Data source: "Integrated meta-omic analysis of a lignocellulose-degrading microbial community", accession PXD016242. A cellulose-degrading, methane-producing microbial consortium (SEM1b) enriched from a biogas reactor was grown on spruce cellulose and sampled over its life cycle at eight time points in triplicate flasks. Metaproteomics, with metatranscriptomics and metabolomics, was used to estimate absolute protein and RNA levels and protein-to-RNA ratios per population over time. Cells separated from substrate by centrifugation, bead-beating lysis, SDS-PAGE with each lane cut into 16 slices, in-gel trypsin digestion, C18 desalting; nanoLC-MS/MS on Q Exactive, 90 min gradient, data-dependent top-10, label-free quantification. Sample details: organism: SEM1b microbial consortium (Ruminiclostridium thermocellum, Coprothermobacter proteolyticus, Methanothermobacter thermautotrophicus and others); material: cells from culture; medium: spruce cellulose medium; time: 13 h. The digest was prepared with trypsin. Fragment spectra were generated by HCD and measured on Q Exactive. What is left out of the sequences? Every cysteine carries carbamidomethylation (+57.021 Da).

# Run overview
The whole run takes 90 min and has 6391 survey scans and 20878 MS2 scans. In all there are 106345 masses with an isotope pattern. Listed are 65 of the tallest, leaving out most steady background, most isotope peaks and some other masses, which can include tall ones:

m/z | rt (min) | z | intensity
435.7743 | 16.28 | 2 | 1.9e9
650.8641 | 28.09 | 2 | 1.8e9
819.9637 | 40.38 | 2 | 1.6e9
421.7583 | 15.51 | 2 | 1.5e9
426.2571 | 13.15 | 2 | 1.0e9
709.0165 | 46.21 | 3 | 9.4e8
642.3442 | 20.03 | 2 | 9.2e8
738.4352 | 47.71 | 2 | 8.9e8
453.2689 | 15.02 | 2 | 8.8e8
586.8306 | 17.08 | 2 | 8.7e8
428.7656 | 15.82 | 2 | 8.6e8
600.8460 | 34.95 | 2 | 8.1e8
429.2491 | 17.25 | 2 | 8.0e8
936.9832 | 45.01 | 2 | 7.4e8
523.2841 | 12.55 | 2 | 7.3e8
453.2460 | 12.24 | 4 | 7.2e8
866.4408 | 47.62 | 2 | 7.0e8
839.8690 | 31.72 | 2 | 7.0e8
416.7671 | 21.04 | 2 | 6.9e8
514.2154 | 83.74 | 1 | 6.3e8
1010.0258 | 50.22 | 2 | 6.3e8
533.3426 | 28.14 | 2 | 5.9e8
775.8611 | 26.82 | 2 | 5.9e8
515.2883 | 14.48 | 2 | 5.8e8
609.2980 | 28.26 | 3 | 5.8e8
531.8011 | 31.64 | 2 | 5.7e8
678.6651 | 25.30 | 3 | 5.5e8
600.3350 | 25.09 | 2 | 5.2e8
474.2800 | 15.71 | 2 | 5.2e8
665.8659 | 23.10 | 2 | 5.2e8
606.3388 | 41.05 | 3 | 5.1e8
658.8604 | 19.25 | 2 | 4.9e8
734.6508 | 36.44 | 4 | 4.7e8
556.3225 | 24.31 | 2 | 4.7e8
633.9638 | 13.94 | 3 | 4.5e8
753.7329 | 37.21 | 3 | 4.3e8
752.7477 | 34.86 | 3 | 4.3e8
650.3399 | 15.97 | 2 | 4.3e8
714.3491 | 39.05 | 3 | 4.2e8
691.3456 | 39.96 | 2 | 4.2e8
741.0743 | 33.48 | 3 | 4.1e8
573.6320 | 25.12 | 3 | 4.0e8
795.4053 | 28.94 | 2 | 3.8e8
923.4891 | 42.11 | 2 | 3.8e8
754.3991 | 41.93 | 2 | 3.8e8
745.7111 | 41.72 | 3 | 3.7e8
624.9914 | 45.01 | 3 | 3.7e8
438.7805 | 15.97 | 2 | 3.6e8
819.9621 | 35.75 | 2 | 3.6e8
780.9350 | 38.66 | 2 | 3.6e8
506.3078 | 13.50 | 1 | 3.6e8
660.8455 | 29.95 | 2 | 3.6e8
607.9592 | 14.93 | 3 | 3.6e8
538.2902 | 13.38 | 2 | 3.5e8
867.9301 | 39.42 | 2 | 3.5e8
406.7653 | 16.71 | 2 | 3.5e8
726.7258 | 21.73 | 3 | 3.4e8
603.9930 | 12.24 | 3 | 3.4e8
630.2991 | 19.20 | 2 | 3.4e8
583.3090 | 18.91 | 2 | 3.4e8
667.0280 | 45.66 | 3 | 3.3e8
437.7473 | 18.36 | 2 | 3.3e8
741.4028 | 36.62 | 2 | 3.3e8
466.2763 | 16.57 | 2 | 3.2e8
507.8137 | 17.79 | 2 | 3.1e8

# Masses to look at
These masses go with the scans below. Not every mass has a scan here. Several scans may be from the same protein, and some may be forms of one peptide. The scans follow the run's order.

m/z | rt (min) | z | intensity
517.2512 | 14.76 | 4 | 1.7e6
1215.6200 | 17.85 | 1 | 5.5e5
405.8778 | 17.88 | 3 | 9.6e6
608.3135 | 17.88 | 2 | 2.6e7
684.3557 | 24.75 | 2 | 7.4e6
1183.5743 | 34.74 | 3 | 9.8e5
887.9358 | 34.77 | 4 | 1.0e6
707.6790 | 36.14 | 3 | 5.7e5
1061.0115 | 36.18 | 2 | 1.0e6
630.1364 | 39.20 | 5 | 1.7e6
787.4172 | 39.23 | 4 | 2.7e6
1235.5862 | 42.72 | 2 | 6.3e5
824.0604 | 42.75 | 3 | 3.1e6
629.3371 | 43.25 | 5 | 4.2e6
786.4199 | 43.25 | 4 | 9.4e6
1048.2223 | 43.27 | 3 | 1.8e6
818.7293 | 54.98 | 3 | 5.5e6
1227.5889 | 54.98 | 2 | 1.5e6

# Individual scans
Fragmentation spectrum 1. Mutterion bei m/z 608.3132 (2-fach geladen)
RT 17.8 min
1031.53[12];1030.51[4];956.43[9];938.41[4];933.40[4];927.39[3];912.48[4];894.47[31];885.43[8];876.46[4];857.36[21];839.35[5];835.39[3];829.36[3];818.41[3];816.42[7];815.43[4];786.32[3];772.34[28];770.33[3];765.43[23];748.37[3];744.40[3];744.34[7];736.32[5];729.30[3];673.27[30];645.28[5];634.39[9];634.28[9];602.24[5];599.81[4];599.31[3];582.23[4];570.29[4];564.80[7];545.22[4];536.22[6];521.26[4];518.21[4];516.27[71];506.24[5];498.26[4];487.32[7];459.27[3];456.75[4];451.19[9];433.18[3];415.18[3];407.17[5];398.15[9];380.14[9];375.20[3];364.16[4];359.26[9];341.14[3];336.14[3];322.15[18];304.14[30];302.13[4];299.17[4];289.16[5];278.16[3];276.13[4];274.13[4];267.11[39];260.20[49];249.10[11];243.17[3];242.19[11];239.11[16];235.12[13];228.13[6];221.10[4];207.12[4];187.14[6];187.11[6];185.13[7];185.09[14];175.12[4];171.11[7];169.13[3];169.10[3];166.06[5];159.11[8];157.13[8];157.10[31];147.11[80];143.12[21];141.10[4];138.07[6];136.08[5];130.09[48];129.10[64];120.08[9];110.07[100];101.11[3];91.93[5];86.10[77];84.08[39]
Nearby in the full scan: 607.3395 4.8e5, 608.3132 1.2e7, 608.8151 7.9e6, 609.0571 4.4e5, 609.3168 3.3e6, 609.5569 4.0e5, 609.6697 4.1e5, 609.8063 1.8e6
Interpretation: SPHEMFGAVLK (0.99)
Source protein: Hydrogenase, Fe-only (Cthe_0342, A3DCA1, Acetivibrio thermocellus)
Fragment assignments:
84.08 imm K-NH3
86.10 imm L/I
101.11 imm K
110.07 imm H
120.08 imm F
129.10 y1-H2O
130.09 y1-NH3
143.12 internal AV-CO
147.11 y1
157.10 a2
171.11 internal AV
185.09 b2
207.12 internal PH-CO
228.13 internal GAV
235.12 internal PH
239.11 internal HE-CO
242.19 y2-H2O
243.17 y2-NH3
249.10 internal HE-H2O
260.20 y2
267.11 internal HE
276.13 internal FGA
304.14 b3-H2O
322.15 b3
336.14 internal MFG
359.26 y3
364.16 internal PHE
375.20 internal FGAV
380.14 internal HEM-H2O
398.15 internal HEM
407.17 internal MFGA
433.18 b4-H2O
451.19 b4
487.32 y5
516.27 y9^2
545.22 internal HEMF
564.80 y10^2
582.23 b5
599.31 precursor-H2O^2
599.81 precursor-H2O^2 M+1
634.39 y6
729.30 b6
765.43 y7
786.32 b7
829.36 a8
839.35 b8-H2O
857.36 b8
876.46 y8-H2O
894.47 y8
938.41 b9-H2O
956.43 b9
1031.53 y9

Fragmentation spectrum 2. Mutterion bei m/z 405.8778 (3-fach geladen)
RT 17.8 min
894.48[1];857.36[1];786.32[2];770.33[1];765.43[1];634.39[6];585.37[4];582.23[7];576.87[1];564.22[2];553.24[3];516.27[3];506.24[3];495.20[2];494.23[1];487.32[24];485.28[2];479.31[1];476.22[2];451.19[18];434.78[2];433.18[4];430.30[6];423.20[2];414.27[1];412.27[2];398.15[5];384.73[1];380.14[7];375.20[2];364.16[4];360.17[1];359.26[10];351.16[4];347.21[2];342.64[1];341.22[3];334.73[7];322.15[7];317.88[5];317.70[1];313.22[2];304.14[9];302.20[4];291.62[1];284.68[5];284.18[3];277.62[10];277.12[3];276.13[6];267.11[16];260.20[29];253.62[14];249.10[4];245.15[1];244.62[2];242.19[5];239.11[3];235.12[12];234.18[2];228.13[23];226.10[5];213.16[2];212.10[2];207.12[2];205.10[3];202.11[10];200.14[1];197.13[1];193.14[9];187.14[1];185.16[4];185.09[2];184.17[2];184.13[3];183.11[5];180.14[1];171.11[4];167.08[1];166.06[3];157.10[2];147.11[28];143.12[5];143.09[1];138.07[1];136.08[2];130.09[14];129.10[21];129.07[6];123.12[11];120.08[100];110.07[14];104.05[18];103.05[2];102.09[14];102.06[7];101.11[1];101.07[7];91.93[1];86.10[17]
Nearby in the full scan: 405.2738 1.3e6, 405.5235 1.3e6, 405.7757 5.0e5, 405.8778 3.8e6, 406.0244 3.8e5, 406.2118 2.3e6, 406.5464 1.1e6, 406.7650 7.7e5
Same neutral mass as scan 1, in a different charge state and at about the same time. Shared peaks include scan 1's y1, y2, y3, y5, y6, y7, y8 and y9^2.
Interpretation: SPHEMFGAVLK (0.99)
Source protein: Hydrogenase, Fe-only (Cthe_0342, A3DCA1, Acetivibrio thermocellus)
Fragment assignments:
86.10 imm L/I
101.07 internal GA-CO
101.11 imm K
102.06 imm E
104.05 imm M
110.07 imm H
120.08 imm F
129.07 internal GA
129.10 y1-H2O
130.09 y1-NH3
143.12 internal AV-CO
147.11 y1
157.10 a2
167.08 b2-H2O
171.11 internal AV
180.14 y3^2
185.09 b2
185.16 internal VL-CO
205.10 internal FG
207.12 internal PH-CO
213.16 internal VL
226.10 b4^2
228.13 internal GAV
235.12 internal PH
239.11 internal HE-CO
242.19 y2-H2O
249.10 internal HE-H2O
260.20 y2
267.11 internal HE
276.13 internal FGA
291.62 b5^2
304.14 b3-H2O
317.70 y6^2
322.15 b3
341.22 internal GAVL
359.26 y3
364.16 internal PHE
375.20 internal FGAV
380.14 internal HEM-H2O
398.15 internal HEM
423.20 a4
430.30 y4
433.18 b4-H2O
451.19 b4
487.32 y5
495.20 internal PHEM
516.27 y9^2
564.22 b5-H2O
582.23 b5
634.39 y6
765.43 y7
786.32 b7
857.36 b8
894.48 y8

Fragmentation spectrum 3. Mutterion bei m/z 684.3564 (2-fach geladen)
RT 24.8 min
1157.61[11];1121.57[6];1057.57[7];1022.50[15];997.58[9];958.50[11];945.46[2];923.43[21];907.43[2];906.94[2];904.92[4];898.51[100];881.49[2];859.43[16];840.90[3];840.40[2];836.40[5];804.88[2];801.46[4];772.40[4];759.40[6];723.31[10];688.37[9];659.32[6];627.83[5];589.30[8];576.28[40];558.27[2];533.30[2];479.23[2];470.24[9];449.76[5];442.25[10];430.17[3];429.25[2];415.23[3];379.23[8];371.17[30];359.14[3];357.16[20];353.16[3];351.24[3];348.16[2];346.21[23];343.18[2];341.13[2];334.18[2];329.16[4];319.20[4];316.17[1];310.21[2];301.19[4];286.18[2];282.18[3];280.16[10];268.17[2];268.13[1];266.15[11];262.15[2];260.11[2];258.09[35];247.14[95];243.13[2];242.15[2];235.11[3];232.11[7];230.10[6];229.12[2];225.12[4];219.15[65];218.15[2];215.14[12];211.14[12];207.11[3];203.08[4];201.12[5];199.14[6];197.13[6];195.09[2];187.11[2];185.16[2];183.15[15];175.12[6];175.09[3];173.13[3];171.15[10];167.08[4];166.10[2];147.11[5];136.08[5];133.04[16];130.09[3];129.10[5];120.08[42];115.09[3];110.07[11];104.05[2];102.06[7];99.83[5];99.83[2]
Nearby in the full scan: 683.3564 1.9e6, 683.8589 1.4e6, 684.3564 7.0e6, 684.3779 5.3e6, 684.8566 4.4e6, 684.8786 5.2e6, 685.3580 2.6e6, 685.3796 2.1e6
Interpretation: VFVVSIM[+15.9949]PCTAK (0.99)
Source protein: Hydrogenase, Fe-only (Cthe_0342, A3DCA1, Acetivibrio thermocellus)
Fragment assignments:
104.05 imm M
120.08 imm F
129.10 y1-H2O
130.09 y1-NH3
133.04 imm C(cam)
147.11 y1
201.12 y2-NH3
218.15 y2
219.15 a2
247.14 b2
268.17 internal VVS-H2O
286.18 internal VVS
301.19 y3-H2O
319.20 y3
341.13 internal PCT-H2O
346.21 b3
348.16 internal SIM[+15.9949]
359.14 internal PCT
430.17 internal PCTA
479.23 y4
558.27 y5-H2O
576.28 y5
659.32 y6-CH4SO
723.31 y6
772.40 y7-CH4SO
836.40 y7
859.43 y8-CH4SO
923.43 y8
958.50 y9-CH4SO
1022.50 y9
1057.57 y10-CH4SO
1121.57 y10
Likely interfering peptide: LPCVPIVGNTAAR (2+, m/z 684.38): y1 175.12, b2 211.14, b3 371.17, b4 470.24, y6 589.30, y7 688.37, y8 801.46, y9 898.51, y10 997.58, y11 1157.61

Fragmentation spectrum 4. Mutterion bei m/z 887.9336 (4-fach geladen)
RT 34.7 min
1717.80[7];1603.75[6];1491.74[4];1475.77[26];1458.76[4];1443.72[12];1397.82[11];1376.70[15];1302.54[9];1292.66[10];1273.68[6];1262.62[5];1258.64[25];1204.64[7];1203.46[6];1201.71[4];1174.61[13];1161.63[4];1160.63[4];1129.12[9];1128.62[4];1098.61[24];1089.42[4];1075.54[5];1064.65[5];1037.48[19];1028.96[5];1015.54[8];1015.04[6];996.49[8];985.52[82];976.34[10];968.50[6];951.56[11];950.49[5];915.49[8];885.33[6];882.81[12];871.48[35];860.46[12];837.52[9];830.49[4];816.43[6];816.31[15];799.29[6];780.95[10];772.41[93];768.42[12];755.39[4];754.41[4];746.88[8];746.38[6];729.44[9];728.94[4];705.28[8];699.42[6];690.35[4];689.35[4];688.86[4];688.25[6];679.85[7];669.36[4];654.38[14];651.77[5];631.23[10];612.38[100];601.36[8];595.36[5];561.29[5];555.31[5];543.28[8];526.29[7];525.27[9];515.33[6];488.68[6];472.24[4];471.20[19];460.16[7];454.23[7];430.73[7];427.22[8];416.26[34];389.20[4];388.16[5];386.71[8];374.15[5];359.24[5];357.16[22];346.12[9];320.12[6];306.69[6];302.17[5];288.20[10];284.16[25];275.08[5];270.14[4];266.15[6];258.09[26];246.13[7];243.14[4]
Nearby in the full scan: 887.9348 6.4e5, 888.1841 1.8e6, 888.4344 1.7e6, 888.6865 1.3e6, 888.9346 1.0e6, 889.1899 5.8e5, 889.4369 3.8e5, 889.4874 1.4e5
Interpretation: TTVSTAFNKPLSEVPCVNCGQCINVCPVGALR (0.99)
Source protein: Hydrogenase, Fe-only (Cthe_0342, A3DCA1, Acetivibrio thermocellus)
Fragment assignments:
243.14 internal NK
258.09 internal PC
275.08 internal NC
284.16 b3-H2O
288.20 y2
302.17 b3
306.69 y6^2
346.12 internal CGQ
357.16 internal VPC
359.24 y3
374.15 internal CVN
386.71 y7^2
388.16 internal CIN
389.20 b4
416.26 y4
427.22 internal PLSE
460.16 internal NCGQ
471.20 internal PCVN
472.24 b5-H2O
515.33 y5
526.29 internal PLSEV
543.28 b6-H2O
561.29 b6
595.36 y6-NH3
612.38 y6
631.23 internal PCVNC
679.85 b13-H2O^2
688.25 internal PCVNCG
688.86 b13^2
689.35 b13^2 M+1
690.35 b7-H2O
755.39 y7-NH3
772.41 y7
871.48 y8
950.49 b9
968.50 y9-NH3
985.52 y9
1028.96 y18-NH3^2
1037.48 y18^2
1098.61 y10
1160.63 b11
1161.63 b11 M+1
1258.64 y11
1376.70 b13
1443.72 y13
1458.76 b14-NH3
1475.77 b14
1603.75 y14
1717.80 y15

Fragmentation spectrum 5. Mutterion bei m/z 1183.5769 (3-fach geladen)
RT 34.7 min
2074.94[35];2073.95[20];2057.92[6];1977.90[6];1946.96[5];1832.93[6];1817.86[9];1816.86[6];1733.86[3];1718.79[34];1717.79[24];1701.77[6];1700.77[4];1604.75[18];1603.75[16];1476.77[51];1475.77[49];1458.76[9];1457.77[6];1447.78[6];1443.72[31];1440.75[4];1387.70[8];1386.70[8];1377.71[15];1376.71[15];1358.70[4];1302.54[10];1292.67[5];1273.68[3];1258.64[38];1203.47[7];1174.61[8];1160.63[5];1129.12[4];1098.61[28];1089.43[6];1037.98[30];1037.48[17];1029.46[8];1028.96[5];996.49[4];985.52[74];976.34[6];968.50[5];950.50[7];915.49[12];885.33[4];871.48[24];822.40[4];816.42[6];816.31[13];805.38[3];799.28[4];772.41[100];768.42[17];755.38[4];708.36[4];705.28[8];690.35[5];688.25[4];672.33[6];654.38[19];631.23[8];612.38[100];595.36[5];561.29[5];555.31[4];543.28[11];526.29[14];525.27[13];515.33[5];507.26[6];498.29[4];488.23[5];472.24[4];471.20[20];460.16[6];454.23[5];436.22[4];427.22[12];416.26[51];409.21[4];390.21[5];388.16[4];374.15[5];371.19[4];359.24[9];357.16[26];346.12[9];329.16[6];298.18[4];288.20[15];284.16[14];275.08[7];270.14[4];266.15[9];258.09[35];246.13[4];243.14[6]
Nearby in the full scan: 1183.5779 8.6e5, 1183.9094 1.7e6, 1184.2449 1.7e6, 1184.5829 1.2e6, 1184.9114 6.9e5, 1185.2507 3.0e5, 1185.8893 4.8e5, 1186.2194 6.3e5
Same neutral mass as scan 4, in a different charge state and at about the same time. Recurring here: that scan's y8, y9, y10, y11, y13, y14, y15 and y18^2.
Interpretation: TTVSTAFNKPLSEVPCVNCGQCINVCPVGALR (0.99)
Source protein: Hydrogenase, Fe-only (Cthe_0342, A3DCA1, Acetivibrio thermocellus)
Fragment assignments:
243.14 internal NK
258.09 internal PC
275.08 internal NC
284.16 b3-H2O
288.20 y2
298.18 internal PLS
346.12 internal CGQ
357.16 internal VPC
359.24 y3
371.19 b4-H2O
374.15 internal CVN
388.16 internal CIN
390.21 internal FNK
416.26 y4
427.22 internal PLSE
460.16 internal NCGQ
471.20 internal PCVN
472.24 b5-H2O
515.33 y5
526.29 internal PLSEV
543.28 b6-H2O
561.29 b6
595.36 y6-NH3
612.38 y6
631.23 internal PCVNC
688.25 internal PCVNCG
690.35 b7-H2O
708.36 b7
755.38 y7-NH3
772.41 y7
805.38 b8-NH3
822.40 b8
871.48 y8
950.50 b9
968.50 y9-NH3
985.52 y9
1028.96 y18-NH3^2
1029.46 y18-NH3^2 M+1
1037.48 y18^2
1037.98 y18^2 M+1
1098.61 y10
1160.63 b11
1258.64 y11
1358.70 b13-H2O
1376.71 b13
1377.71 b13 M+1
1386.70 y12
1387.70 y12 M+1
1443.72 y13
1447.78 a14
1457.77 b14-H2O
1458.76 b14-NH3
1475.77 b14
1476.77 b14 M+1
1603.75 y14
1604.75 y14 M+1
1700.77 y15-NH3
1701.77 y15-NH3 M+1
1717.79 y15
1718.79 y15 M+1
1816.86 y16
1817.86 y16 M+1
2073.95 y18
2074.94 y18 M+1

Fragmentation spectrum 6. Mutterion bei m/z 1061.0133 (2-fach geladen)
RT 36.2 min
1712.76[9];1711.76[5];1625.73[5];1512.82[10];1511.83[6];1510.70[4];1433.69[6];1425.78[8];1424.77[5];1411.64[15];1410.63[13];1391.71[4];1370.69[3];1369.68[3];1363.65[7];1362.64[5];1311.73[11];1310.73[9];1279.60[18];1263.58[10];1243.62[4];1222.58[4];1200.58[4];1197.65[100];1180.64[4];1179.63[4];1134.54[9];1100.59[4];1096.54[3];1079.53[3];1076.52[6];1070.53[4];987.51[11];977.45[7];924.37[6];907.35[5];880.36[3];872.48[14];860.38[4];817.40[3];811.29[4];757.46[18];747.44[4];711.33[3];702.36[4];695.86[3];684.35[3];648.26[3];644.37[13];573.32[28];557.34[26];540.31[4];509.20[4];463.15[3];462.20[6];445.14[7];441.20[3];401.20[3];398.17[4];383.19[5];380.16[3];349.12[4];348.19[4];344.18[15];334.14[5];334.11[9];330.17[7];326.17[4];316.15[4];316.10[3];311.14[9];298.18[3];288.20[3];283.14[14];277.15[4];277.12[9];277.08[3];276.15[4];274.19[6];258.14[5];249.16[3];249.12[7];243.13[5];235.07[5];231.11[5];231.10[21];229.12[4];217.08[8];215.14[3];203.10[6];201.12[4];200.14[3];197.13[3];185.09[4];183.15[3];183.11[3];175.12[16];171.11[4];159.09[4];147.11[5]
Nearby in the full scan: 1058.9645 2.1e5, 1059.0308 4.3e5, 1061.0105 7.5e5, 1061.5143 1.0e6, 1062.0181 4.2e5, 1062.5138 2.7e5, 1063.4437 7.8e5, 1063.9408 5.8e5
Interpretation: FEGEM[+15.9949]SNLPIDDLSPSVVR (0.99)
Source protein: Hydrogenase, Fe-only (Cthe_0342, A3DCA1, Acetivibrio thermocellus)
Fragment assignments:
175.12 y1
249.12 a2
274.19 y2
277.12 b2
298.18 internal LSP
316.10 internal GEM[+15.9949]-H2O
316.15 internal DLS
326.17 internal PID
334.11 internal GEM[+15.9949]
334.14 b3
349.12 internal M[+15.9949]SN
441.20 internal PIDD
462.20 internal M[+15.9949]SNL
463.15 internal EGEM[+15.9949]
540.31 y5-NH3
557.34 y5
644.37 y6
757.46 y7
811.29 b7
860.38 b8-CH4SO
872.48 y8
907.35 b8-NH3
924.37 b8
987.51 y9
1100.59 y10
1179.63 y11-H2O
1180.64 y11-H2O M+1
1197.65 y11
1310.73 y12
1311.73 y12 M+1
1424.77 y13
1425.78 y13 M+1

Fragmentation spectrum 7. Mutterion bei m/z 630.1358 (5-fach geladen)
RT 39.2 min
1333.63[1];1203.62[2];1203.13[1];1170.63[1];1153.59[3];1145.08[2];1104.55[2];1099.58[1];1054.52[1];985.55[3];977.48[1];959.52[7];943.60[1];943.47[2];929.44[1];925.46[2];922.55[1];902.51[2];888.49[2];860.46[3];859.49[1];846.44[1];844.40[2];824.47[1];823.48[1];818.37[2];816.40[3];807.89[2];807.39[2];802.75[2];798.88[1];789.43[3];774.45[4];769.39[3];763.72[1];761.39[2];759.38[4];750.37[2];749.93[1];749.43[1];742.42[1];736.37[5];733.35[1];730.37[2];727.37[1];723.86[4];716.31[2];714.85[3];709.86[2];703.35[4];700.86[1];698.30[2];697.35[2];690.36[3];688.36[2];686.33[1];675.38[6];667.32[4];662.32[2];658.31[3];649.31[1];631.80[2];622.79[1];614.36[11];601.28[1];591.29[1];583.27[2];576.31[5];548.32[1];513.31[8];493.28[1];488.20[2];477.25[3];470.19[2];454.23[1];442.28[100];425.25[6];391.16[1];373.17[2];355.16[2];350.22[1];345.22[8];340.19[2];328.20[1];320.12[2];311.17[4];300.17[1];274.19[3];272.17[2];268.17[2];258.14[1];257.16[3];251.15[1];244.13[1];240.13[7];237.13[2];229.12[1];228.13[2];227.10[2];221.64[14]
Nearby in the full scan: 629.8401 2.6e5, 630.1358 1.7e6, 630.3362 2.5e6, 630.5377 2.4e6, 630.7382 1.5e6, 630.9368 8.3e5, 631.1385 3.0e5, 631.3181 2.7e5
Interpretation: EKDDIDKVW[+3.9949]EALANPELHVVVQTAPAVR (0.85)
Source protein: Hydrogenase, Fe-only (Cthe_0342, A3DCA1, Acetivibrio thermocellus)
Fragment assignments:
221.64 y4^2
227.10 internal PE
228.13 internal VQ
229.12 internal DI
237.13 internal HV
240.13 b2-H2O
244.13 internal KD
251.15 internal LH
257.16 y5^2
258.14 b2
268.17 internal PAV
274.19 y2
320.12 internal W[+3.9949]E
328.20 y3-NH3
340.19 internal PEL
345.22 y3
350.22 internal LHV
355.16 b3-H2O
373.17 b3
391.16 internal W[+3.9949]EA
425.25 y4-NH3
442.28 y4
454.23 internal NPEL
470.19 b4-H2O
477.25 internal PELH
488.20 b4
513.31 y5
576.31 internal PELHV
583.27 b5-H2O
601.28 b5
614.36 y6
622.79 b10-H2O^2
631.80 b10^2
658.31 b11-H2O^2
667.32 b11^2
675.38 internal PELHVV
698.30 b6-H2O
703.35 b18^3
714.85 b12-H2O^2
716.31 b6
723.86 b12^2
736.37 b19^3
742.42 y7
749.43 y14-H2O^2
749.93 y14-NH3^2
750.37 b13-H2O^2
759.38 b13^2
769.39 b20^3
807.39 b14-H2O^2
807.89 b14-NH3^2
816.40 b14^2
823.48 y8-H2O
824.47 y8-NH3
844.40 b7
922.55 y9-H2O
925.46 b8-H2O
929.44 b16^2
943.47 b8
977.48 b17-NH3^2
1054.52 b18^2
1145.08 b20-NH3^2
1153.59 b20^2
1203.13 b21^2
1203.62 b21^2 M+1
1333.63 b11

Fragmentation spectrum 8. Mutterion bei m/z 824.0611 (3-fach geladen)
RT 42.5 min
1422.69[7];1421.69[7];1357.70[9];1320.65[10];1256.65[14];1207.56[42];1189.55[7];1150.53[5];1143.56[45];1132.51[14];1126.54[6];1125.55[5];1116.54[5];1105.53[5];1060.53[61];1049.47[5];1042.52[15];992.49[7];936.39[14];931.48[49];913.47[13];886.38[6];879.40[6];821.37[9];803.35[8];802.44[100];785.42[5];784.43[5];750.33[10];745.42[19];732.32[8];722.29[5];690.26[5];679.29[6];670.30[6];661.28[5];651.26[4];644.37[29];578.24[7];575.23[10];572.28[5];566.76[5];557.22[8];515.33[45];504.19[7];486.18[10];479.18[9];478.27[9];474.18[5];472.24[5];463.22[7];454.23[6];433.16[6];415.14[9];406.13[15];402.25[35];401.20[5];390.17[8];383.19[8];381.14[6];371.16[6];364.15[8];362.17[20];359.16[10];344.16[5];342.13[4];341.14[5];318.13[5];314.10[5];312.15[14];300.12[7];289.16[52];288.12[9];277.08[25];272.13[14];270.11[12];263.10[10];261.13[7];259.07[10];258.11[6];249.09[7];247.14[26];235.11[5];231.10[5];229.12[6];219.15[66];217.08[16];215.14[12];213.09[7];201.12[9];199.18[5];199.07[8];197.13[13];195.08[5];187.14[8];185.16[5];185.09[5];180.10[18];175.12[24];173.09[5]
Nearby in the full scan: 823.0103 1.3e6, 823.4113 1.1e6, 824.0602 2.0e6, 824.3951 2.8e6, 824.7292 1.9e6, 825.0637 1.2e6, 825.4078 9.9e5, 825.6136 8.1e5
Interpretation: VFDTDTAADLTIM[+15.9949]EEGTELINR (0.99)
Source protein: Hydrogenase, Fe-only (Cthe_0342, A3DCA1, Acetivibrio thermocellus)
Fragment assignments:
173.09 internal TA
175.12 y1
187.14 internal LT-CO
197.13 internal LT-H2O
199.07 internal DT-H2O
201.12 internal DL-CO
213.09 internal TE-H2O
215.14 internal LT
217.08 internal DT
219.15 a2
229.12 internal DL
231.10 internal TE
235.11 internal FD-CO
247.14 b2
249.09 internal M[+15.9949]E-CO
258.11 internal AAD
259.07 internal M[+15.9949]E-H2O
261.13 internal IM[+15.9949]
263.10 internal FD
270.11 internal DTA-H2O
272.13 y2-NH3
277.08 internal M[+15.9949]E
288.12 internal DTA
289.16 y2
300.12 internal TDT-H2O
318.13 internal TDT
344.16 b3-H2O
359.16 internal DTAA
362.17 b3
364.15 internal FDT
390.17 internal IM[+15.9949]E
401.20 internal ADLT
402.25 y3
406.13 internal M[+15.9949]EE
433.16 internal DTDT
463.22 b4
479.18 internal FDTD
515.33 y4
578.24 b5
644.37 y5
661.28 b6-H2O
679.29 b6
732.32 b7-H2O
745.42 y6
750.33 b7
784.43 y7-H2O
802.44 y7
803.35 b8-H2O
821.37 b8
913.47 y8-H2O
931.48 y8
936.39 b9
1042.52 y9-H2O
1049.47 b10
1060.53 y9
1132.51 b11-H2O
1143.56 y10-CH4SO
1150.53 b11
1189.55 y10-H2O
1207.56 y10
1256.65 y11-CH4SO
1320.65 y11
1357.70 y12-CH4SO
1421.69 y12
1422.69 y12 M+1

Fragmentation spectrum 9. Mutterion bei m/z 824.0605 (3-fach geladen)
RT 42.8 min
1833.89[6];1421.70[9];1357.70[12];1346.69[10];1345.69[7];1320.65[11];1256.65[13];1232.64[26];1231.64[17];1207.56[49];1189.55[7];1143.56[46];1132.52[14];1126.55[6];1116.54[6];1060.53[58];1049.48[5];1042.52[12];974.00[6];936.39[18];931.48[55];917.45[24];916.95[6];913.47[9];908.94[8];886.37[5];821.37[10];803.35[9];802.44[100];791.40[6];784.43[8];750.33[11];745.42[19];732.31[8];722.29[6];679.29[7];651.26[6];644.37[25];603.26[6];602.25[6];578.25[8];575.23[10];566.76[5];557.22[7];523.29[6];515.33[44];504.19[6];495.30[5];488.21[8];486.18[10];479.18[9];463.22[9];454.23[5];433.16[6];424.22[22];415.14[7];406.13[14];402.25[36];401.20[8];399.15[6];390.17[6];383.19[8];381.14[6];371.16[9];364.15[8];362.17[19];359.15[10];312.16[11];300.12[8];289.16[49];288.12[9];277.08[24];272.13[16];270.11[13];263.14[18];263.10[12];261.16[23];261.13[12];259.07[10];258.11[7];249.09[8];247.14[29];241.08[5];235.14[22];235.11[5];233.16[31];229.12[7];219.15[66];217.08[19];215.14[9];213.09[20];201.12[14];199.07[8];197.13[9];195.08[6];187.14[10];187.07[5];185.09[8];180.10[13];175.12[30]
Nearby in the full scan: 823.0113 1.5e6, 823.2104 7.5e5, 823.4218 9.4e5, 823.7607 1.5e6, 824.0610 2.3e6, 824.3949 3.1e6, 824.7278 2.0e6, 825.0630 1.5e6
Same precursor as scan 8 and at about the same time. Recurring here: scan 8's y5, y6, y7, y8, y9, y10, y11 and y12.
Interpretation: VFDTDTAADLTIM[+15.9949]EEGTELINR (0.99)
Source protein: Hydrogenase, Fe-only (Cthe_0342, A3DCA1, Acetivibrio thermocellus)
Fragment assignments:
175.12 y1
187.07 internal AD
187.14 internal LT-CO
197.13 internal LT-H2O
199.07 internal DT-H2O
201.12 internal DL-CO
215.14 internal LT
217.08 internal DT
219.15 a2
229.12 internal DL
235.11 internal FD-CO
247.14 b2
249.09 internal M[+15.9949]E-CO
258.11 internal AAD
259.07 internal M[+15.9949]E-H2O
261.13 internal IM[+15.9949]
263.10 internal FD
270.11 internal DTA-H2O
272.13 y2-NH3
277.08 internal M[+15.9949]E
288.12 internal DTA
289.16 y2
359.15 internal DTAA
362.17 b3
364.15 internal FDT
390.17 internal IM[+15.9949]E
401.20 internal ADLT
402.25 y3
406.13 internal M[+15.9949]EE
433.16 internal DTDT
463.22 b4
479.18 internal FDTD
515.33 y4
578.25 b5
644.37 y5
679.29 b6
732.31 b7-H2O
745.42 y6
750.33 b7
784.43 y7-H2O
802.44 y7
803.35 b8-H2O
821.37 b8
913.47 y8-H2O
931.48 y8
936.39 b9
1042.52 y9-H2O
1049.48 b10
1060.53 y9
1132.52 b11-H2O
1143.56 y10-CH4SO
1189.55 y10-H2O
1207.56 y10
1256.65 y11-CH4SO
1320.65 y11
1357.70 y12-CH4SO
1421.70 y12

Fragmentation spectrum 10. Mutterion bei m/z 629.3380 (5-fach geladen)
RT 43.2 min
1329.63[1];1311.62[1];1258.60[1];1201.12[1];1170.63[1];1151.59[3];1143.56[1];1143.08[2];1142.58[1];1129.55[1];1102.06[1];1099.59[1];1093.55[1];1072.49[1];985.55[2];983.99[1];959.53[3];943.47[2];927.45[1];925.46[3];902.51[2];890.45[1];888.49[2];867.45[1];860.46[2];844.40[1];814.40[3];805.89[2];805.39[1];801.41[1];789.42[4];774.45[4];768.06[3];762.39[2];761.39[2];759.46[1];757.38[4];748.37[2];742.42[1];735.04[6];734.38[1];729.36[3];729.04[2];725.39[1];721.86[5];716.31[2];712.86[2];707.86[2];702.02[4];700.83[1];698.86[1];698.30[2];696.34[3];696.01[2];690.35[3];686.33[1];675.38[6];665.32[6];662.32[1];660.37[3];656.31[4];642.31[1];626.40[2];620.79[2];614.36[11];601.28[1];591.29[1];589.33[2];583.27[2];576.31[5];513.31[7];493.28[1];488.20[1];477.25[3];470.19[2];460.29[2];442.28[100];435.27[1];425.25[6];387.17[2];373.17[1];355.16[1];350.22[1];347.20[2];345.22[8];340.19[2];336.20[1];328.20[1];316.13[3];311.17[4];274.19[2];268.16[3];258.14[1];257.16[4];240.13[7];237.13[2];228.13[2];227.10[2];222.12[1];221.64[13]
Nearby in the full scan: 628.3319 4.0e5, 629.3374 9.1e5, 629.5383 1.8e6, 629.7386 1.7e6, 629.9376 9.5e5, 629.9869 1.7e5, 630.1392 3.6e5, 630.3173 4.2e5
Against scan 7, this peptide measures about 3.99 Da lighter. The peaks in common include that scan's y2, y3, y4, y4^2, y5, y5^2, y6 and y7. Moved by the same mass, divided by the ion's charge: scan 7's b11 to 1329.63, b11^2 to 665.32, b12^2 to 721.86, b13^2 to 757.38, b14^2 to 814.40.
Interpretation: EKDDIDKVWEALANPELHVVVQTAPAVR (0.99)
Source protein: Hydrogenase, Fe-only (Cthe_0342, A3DCA1, Acetivibrio thermocellus)
Fragment assignments:
221.64 y4^2
227.10 internal PE
228.13 internal VQ
237.13 internal HV
240.13 b2-H2O
257.16 y5^2
258.14 b2
268.16 internal PAV
274.19 y2
316.13 internal WE
328.20 y3-NH3
336.20 internal HVV
340.19 internal PEL
345.22 y3
350.22 internal LHV
355.16 b3-H2O
373.17 b3
387.17 internal WEA
425.25 y4-NH3
435.27 internal HVVV
442.28 y4
470.19 b4-H2O
477.25 internal PELH
488.20 b4
513.31 y5
576.31 internal PELHV
583.27 b5-H2O
601.28 b5
614.36 y6
620.79 b10-H2O^2
656.31 b11-H2O^2
665.32 b11^2
675.38 internal PELHVV
698.30 b6-H2O
702.02 b18^3
712.86 b12-H2O^2
716.31 b6
721.86 b12^2
725.39 y7-NH3
735.04 b19^3
742.42 y7
748.37 b13-H2O^2
757.38 b13^2
768.06 b20^3
805.39 b14-H2O^2
805.89 b14-NH3^2
814.40 b14^2
844.40 b7
925.46 b8-H2O
927.45 b16^2
943.47 b8
983.99 b17^2
1093.55 b19-NH3^2
1102.06 b19^2
1129.55 b9
1142.58 b20-H2O^2
1143.08 b20-NH3^2
1151.59 b20^2
1201.12 b21^2
1258.60 b10
1311.62 b11-H2O
1329.63 b11
Likely interfering peptide: VPEILEEGMTEAELATR (3+, m/z 629.98): y3 347.20, y4 460.29, y5 589.33, y6 660.37, b8 867.45, y8 890.45

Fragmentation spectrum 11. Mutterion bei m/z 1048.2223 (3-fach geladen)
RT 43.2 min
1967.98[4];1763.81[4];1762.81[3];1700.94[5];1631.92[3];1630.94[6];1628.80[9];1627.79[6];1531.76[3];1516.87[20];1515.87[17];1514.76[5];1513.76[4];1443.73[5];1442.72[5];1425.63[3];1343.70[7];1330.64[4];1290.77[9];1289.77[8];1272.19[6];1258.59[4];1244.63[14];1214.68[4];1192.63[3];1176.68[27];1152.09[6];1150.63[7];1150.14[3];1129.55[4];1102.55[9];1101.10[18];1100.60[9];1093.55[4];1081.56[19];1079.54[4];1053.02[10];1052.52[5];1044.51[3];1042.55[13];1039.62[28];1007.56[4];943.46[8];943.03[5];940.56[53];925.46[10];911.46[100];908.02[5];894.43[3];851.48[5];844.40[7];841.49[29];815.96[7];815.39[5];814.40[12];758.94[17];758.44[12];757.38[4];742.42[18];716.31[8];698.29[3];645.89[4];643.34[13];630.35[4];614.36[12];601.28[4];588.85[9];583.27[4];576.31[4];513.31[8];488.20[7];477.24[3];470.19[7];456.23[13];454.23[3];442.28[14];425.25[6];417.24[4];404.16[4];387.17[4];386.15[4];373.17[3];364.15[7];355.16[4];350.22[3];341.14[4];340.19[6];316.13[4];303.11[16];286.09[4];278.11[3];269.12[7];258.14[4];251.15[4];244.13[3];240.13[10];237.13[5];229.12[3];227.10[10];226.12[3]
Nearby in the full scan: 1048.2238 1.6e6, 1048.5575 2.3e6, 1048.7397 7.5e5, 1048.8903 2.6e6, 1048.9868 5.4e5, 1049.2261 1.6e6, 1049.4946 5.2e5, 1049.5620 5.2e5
The same neutral mass as scan 10, in a different charge state and at about the same time. The peaks in common include scan 10's b9, b10, b13^2, b14^2, y4, y5, y6 and y7.
Interpretation: EKDDIDKVWEALANPELHVVVQTAPAVR (0.99)
Source protein: Hydrogenase, Fe-only (Cthe_0342, A3DCA1, Acetivibrio thermocellus)
Fragment assignments:
227.10 internal PE
229.12 internal DI
237.13 internal HV
240.13 b2-H2O
244.13 internal KD
251.15 internal LH
258.14 b2
316.13 internal WE
340.19 internal PEL
341.14 internal NPE
350.22 internal LHV
355.16 b3-H2O
373.17 b3
387.17 internal WEA
425.25 y4-NH3
442.28 y4
454.23 internal NPEL
470.19 b4-H2O
477.24 internal PELH
488.20 b4
513.31 y5
576.31 internal PELHV
583.27 b5-H2O
588.85 y11^2
601.28 b5
614.36 y6
698.29 b6-H2O
716.31 b6
742.42 y7
757.38 b13^2
758.44 y14^2
758.94 y14^2 M+1
814.40 b14^2
841.49 y8
844.40 b7
925.46 b8-H2O
940.56 y9
943.03 y18^2
1007.56 y19^2
1039.62 y10
1042.55 precursor-NH3^3
1052.52 b18^2
1053.02 b18^2 M+1
1093.55 b19-NH3^2
1100.60 y20^2
1101.10 y20^2 M+1
1129.55 b9
1150.14 y21^2
1150.63 y21^2 M+1
1176.68 y11
1258.59 b10
1289.77 y12
1290.77 y12 M+1
1442.72 b12
1443.73 b12 M+1
1513.76 b13
1514.76 b13 M+1
1515.87 y14
1516.87 y14 M+1
1627.79 b14
1628.80 b14 M+1
1700.94 y16

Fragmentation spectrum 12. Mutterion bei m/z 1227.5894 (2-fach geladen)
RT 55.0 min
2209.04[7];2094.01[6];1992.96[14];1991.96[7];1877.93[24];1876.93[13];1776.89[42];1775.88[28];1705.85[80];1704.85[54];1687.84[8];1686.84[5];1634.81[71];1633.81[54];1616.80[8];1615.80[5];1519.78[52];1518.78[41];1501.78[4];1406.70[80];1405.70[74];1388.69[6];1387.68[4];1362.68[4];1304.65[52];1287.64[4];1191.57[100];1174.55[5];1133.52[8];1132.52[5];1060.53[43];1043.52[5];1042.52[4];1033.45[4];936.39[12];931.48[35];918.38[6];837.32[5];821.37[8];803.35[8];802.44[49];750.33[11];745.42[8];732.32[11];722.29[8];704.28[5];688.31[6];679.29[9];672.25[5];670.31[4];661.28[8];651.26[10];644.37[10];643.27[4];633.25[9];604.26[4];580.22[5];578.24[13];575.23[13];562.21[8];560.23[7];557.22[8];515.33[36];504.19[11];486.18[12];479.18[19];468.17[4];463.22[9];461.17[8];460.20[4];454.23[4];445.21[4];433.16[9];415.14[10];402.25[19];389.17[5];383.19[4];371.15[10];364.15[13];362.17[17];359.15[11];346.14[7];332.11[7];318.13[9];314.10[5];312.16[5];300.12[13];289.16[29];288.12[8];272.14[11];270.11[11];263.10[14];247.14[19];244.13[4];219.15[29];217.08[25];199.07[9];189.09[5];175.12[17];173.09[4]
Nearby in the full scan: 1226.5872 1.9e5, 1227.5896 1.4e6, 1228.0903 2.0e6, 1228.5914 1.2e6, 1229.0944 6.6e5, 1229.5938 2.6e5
Compared with scan 9, the neutral mass is about 16.00 Da lighter. The peaks in common include scan 9's y2, y3, y4, y5, y6, y7, y8 and y9. Shifted by that mass: that scan's y10 to 1191.57, y11 to 1304.65, y12 to 1405.70.
Interpretation: VFDTDTAADLTIMEEGTELINR (0.99)
Source protein: Hydrogenase, Fe-only (Cthe_0342, A3DCA1, Acetivibrio thermocellus)
Fragment assignments:
173.09 internal TA
175.12 y1
189.09 internal DT-CO
199.07 internal DT-H2O
217.08 internal DT
219.15 a2
244.13 internal TAA
247.14 b2
263.10 internal FD
270.11 internal DTA-H2O
272.14 y2-NH3
288.12 internal DTA
289.16 y2
300.12 internal TDT-H2O
314.10 internal DTD-H2O
318.13 internal TDT
332.11 internal DTD
346.14 internal FDT-H2O
359.15 internal DTAA
362.17 b3
364.15 internal FDT
389.17 internal TDTA
402.25 y3
433.16 internal DTDT
445.21 b4-H2O
463.22 b4
479.18 internal FDTD
515.33 y4
560.23 b5-H2O
578.24 b5
644.37 y5
661.28 b6-H2O
679.29 b6
732.32 b7-H2O
745.42 y6
750.33 b7
802.44 y7
803.35 b8-H2O
821.37 b8
918.38 b9-H2O
931.48 y8
936.39 b9
1042.52 y9-H2O
1043.52 y9-H2O M+1
1060.53 y9
1132.52 b11-H2O
1174.55 y10-NH3
1191.57 y10
1304.65 y11
1387.68 y12-H2O
1388.69 y12-H2O M+1
1405.70 y12
1406.70 y12 M+1
1518.78 y13
1519.78 y13 M+1
1615.80 y14-H2O
1616.80 y14-H2O M+1
1633.81 y14
1634.81 y14 M+1
1686.84 y15-H2O
1687.84 y15-H2O M+1
1704.85 y15
1705.85 y15 M+1
1775.88 y16
1776.89 y16 M+1
1876.93 y17
1877.93 y17 M+1
1991.96 y18
1992.96 y18 M+1

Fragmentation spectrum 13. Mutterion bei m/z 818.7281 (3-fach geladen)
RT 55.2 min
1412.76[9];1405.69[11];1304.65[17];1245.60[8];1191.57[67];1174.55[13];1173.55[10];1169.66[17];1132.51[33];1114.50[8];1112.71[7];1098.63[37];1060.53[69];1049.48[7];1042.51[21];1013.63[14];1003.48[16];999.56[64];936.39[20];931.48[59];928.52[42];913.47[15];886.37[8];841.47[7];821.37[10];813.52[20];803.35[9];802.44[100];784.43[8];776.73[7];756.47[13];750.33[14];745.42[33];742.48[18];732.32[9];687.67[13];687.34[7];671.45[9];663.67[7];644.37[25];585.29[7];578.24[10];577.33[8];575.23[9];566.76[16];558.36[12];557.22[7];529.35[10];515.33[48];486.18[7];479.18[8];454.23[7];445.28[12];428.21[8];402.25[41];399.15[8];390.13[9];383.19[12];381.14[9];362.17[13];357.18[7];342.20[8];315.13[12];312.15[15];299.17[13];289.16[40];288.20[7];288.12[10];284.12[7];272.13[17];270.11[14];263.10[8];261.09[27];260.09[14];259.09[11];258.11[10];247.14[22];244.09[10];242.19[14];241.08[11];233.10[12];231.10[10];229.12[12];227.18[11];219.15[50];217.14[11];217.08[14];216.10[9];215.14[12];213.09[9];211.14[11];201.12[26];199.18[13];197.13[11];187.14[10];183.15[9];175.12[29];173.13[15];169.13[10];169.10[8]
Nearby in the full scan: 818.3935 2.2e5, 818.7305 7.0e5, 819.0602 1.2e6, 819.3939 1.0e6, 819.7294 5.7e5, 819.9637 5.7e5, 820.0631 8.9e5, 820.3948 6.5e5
Same neutral mass as scan 12, in a different charge state and at about the same time. Recurring here: that scan's y5, y6, y7, y8, y9, y10, y11 and y12.
Interpretation: VFDTDTAADLTIMEEGTELINR (0.99)
Source protein: Hydrogenase, Fe-only (Cthe_0342, A3DCA1, Acetivibrio thermocellus)
Fragment assignments:
175.12 y1
187.14 internal LT-CO
197.13 internal LT-H2O
199.18 internal LI-CO
201.12 internal DL-CO
213.09 internal TE-H2O
215.14 internal LT
217.08 internal DT
219.15 a2
227.18 internal LI
229.12 internal DL
231.10 internal TE
233.10 internal ME-CO
241.08 internal EE-H2O
247.14 b2
258.11 internal AAD
259.09 internal EE
261.09 internal ME
263.10 internal FD
270.11 internal DTA-H2O
272.13 y2-NH3
288.12 internal DTA
289.16 y2
362.17 b3
390.13 internal MEE
402.25 y3
479.18 internal FDTD
515.33 y4
578.24 b5
644.37 y5
732.32 b7-H2O
745.42 y6
750.33 b7
784.43 y7-H2O
802.44 y7
803.35 b8-H2O
821.37 b8
913.47 y8-H2O
931.48 y8
936.39 b9
1042.51 y9-H2O
1049.48 b10
1060.53 y9
1132.51 b11-H2O
1173.55 y10-H2O
1174.55 y10-H2O M+1
1191.57 y10
1245.60 b12-H2O
1304.65 y11
1405.69 y12

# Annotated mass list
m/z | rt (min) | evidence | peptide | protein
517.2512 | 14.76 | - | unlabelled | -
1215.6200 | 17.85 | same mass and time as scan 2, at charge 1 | SPHEMFGAVLK | Hydrogenase, Fe-only (A3DCA1)
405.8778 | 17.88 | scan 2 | SPHEMFGAVLK | Hydrogenase, Fe-only (A3DCA1)
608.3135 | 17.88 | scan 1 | SPHEMFGAVLK | Hydrogenase, Fe-only (A3DCA1)
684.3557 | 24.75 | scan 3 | VFVVSIM[+15.9949]PCTAK | Hydrogenase, Fe-only (A3DCA1)
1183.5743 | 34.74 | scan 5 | TTVSTAFNKPLSEVPCVNCGQCINVCPVGALR | Hydrogenase, Fe-only (A3DCA1)
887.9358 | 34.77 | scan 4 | TTVSTAFNKPLSEVPCVNCGQCINVCPVGALR | Hydrogenase, Fe-only (A3DCA1)
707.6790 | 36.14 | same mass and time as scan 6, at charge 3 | FEGEM[+15.9949]SNLPIDDLSPSVVR | Hydrogenase, Fe-only (A3DCA1)
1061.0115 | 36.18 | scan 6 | FEGEM[+15.9949]SNLPIDDLSPSVVR | Hydrogenase, Fe-only (A3DCA1)
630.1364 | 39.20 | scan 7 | EKDDIDKVW[+3.9949]EALANPELHVVVQTAPAVR | Hydrogenase, Fe-only (A3DCA1)
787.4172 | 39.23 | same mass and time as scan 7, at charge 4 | EKDDIDKVW[+3.9949]EALANPELHVVVQTAPAVR | Hydrogenase, Fe-only (A3DCA1)
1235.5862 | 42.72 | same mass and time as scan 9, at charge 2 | VFDTDTAADLTIM[+15.9949]EEGTELINR | Hydrogenase, Fe-only (A3DCA1)
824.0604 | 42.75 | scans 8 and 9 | VFDTDTAADLTIM[+15.9949]EEGTELINR | Hydrogenase, Fe-only (A3DCA1)
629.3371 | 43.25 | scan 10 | EKDDIDKVWEALANPELHVVVQTAPAVR | Hydrogenase, Fe-only (A3DCA1)
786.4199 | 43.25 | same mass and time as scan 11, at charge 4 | EKDDIDKVWEALANPELHVVVQTAPAVR | Hydrogenase, Fe-only (A3DCA1)
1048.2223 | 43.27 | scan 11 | EKDDIDKVWEALANPELHVVVQTAPAVR | Hydrogenase, Fe-only (A3DCA1)
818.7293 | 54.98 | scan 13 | VFDTDTAADLTIMEEGTELINR | Hydrogenase, Fe-only (A3DCA1)
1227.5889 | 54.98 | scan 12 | VFDTDTAADLTIMEEGTELINR | Hydrogenase, Fe-only (A3DCA1)

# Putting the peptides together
- Scans 1, 2, 3, 4, 5, 6, 7, 8, 9, 10, 11, 12 and 13: 6 peptides of Hydrogenase, Fe-only (Cthe_0342, A3DCA1, Acetivibrio thermocellus). These scans cover residues 125-143, 176-235, 266-287, 324-334 and 348-359 of its 582 residues.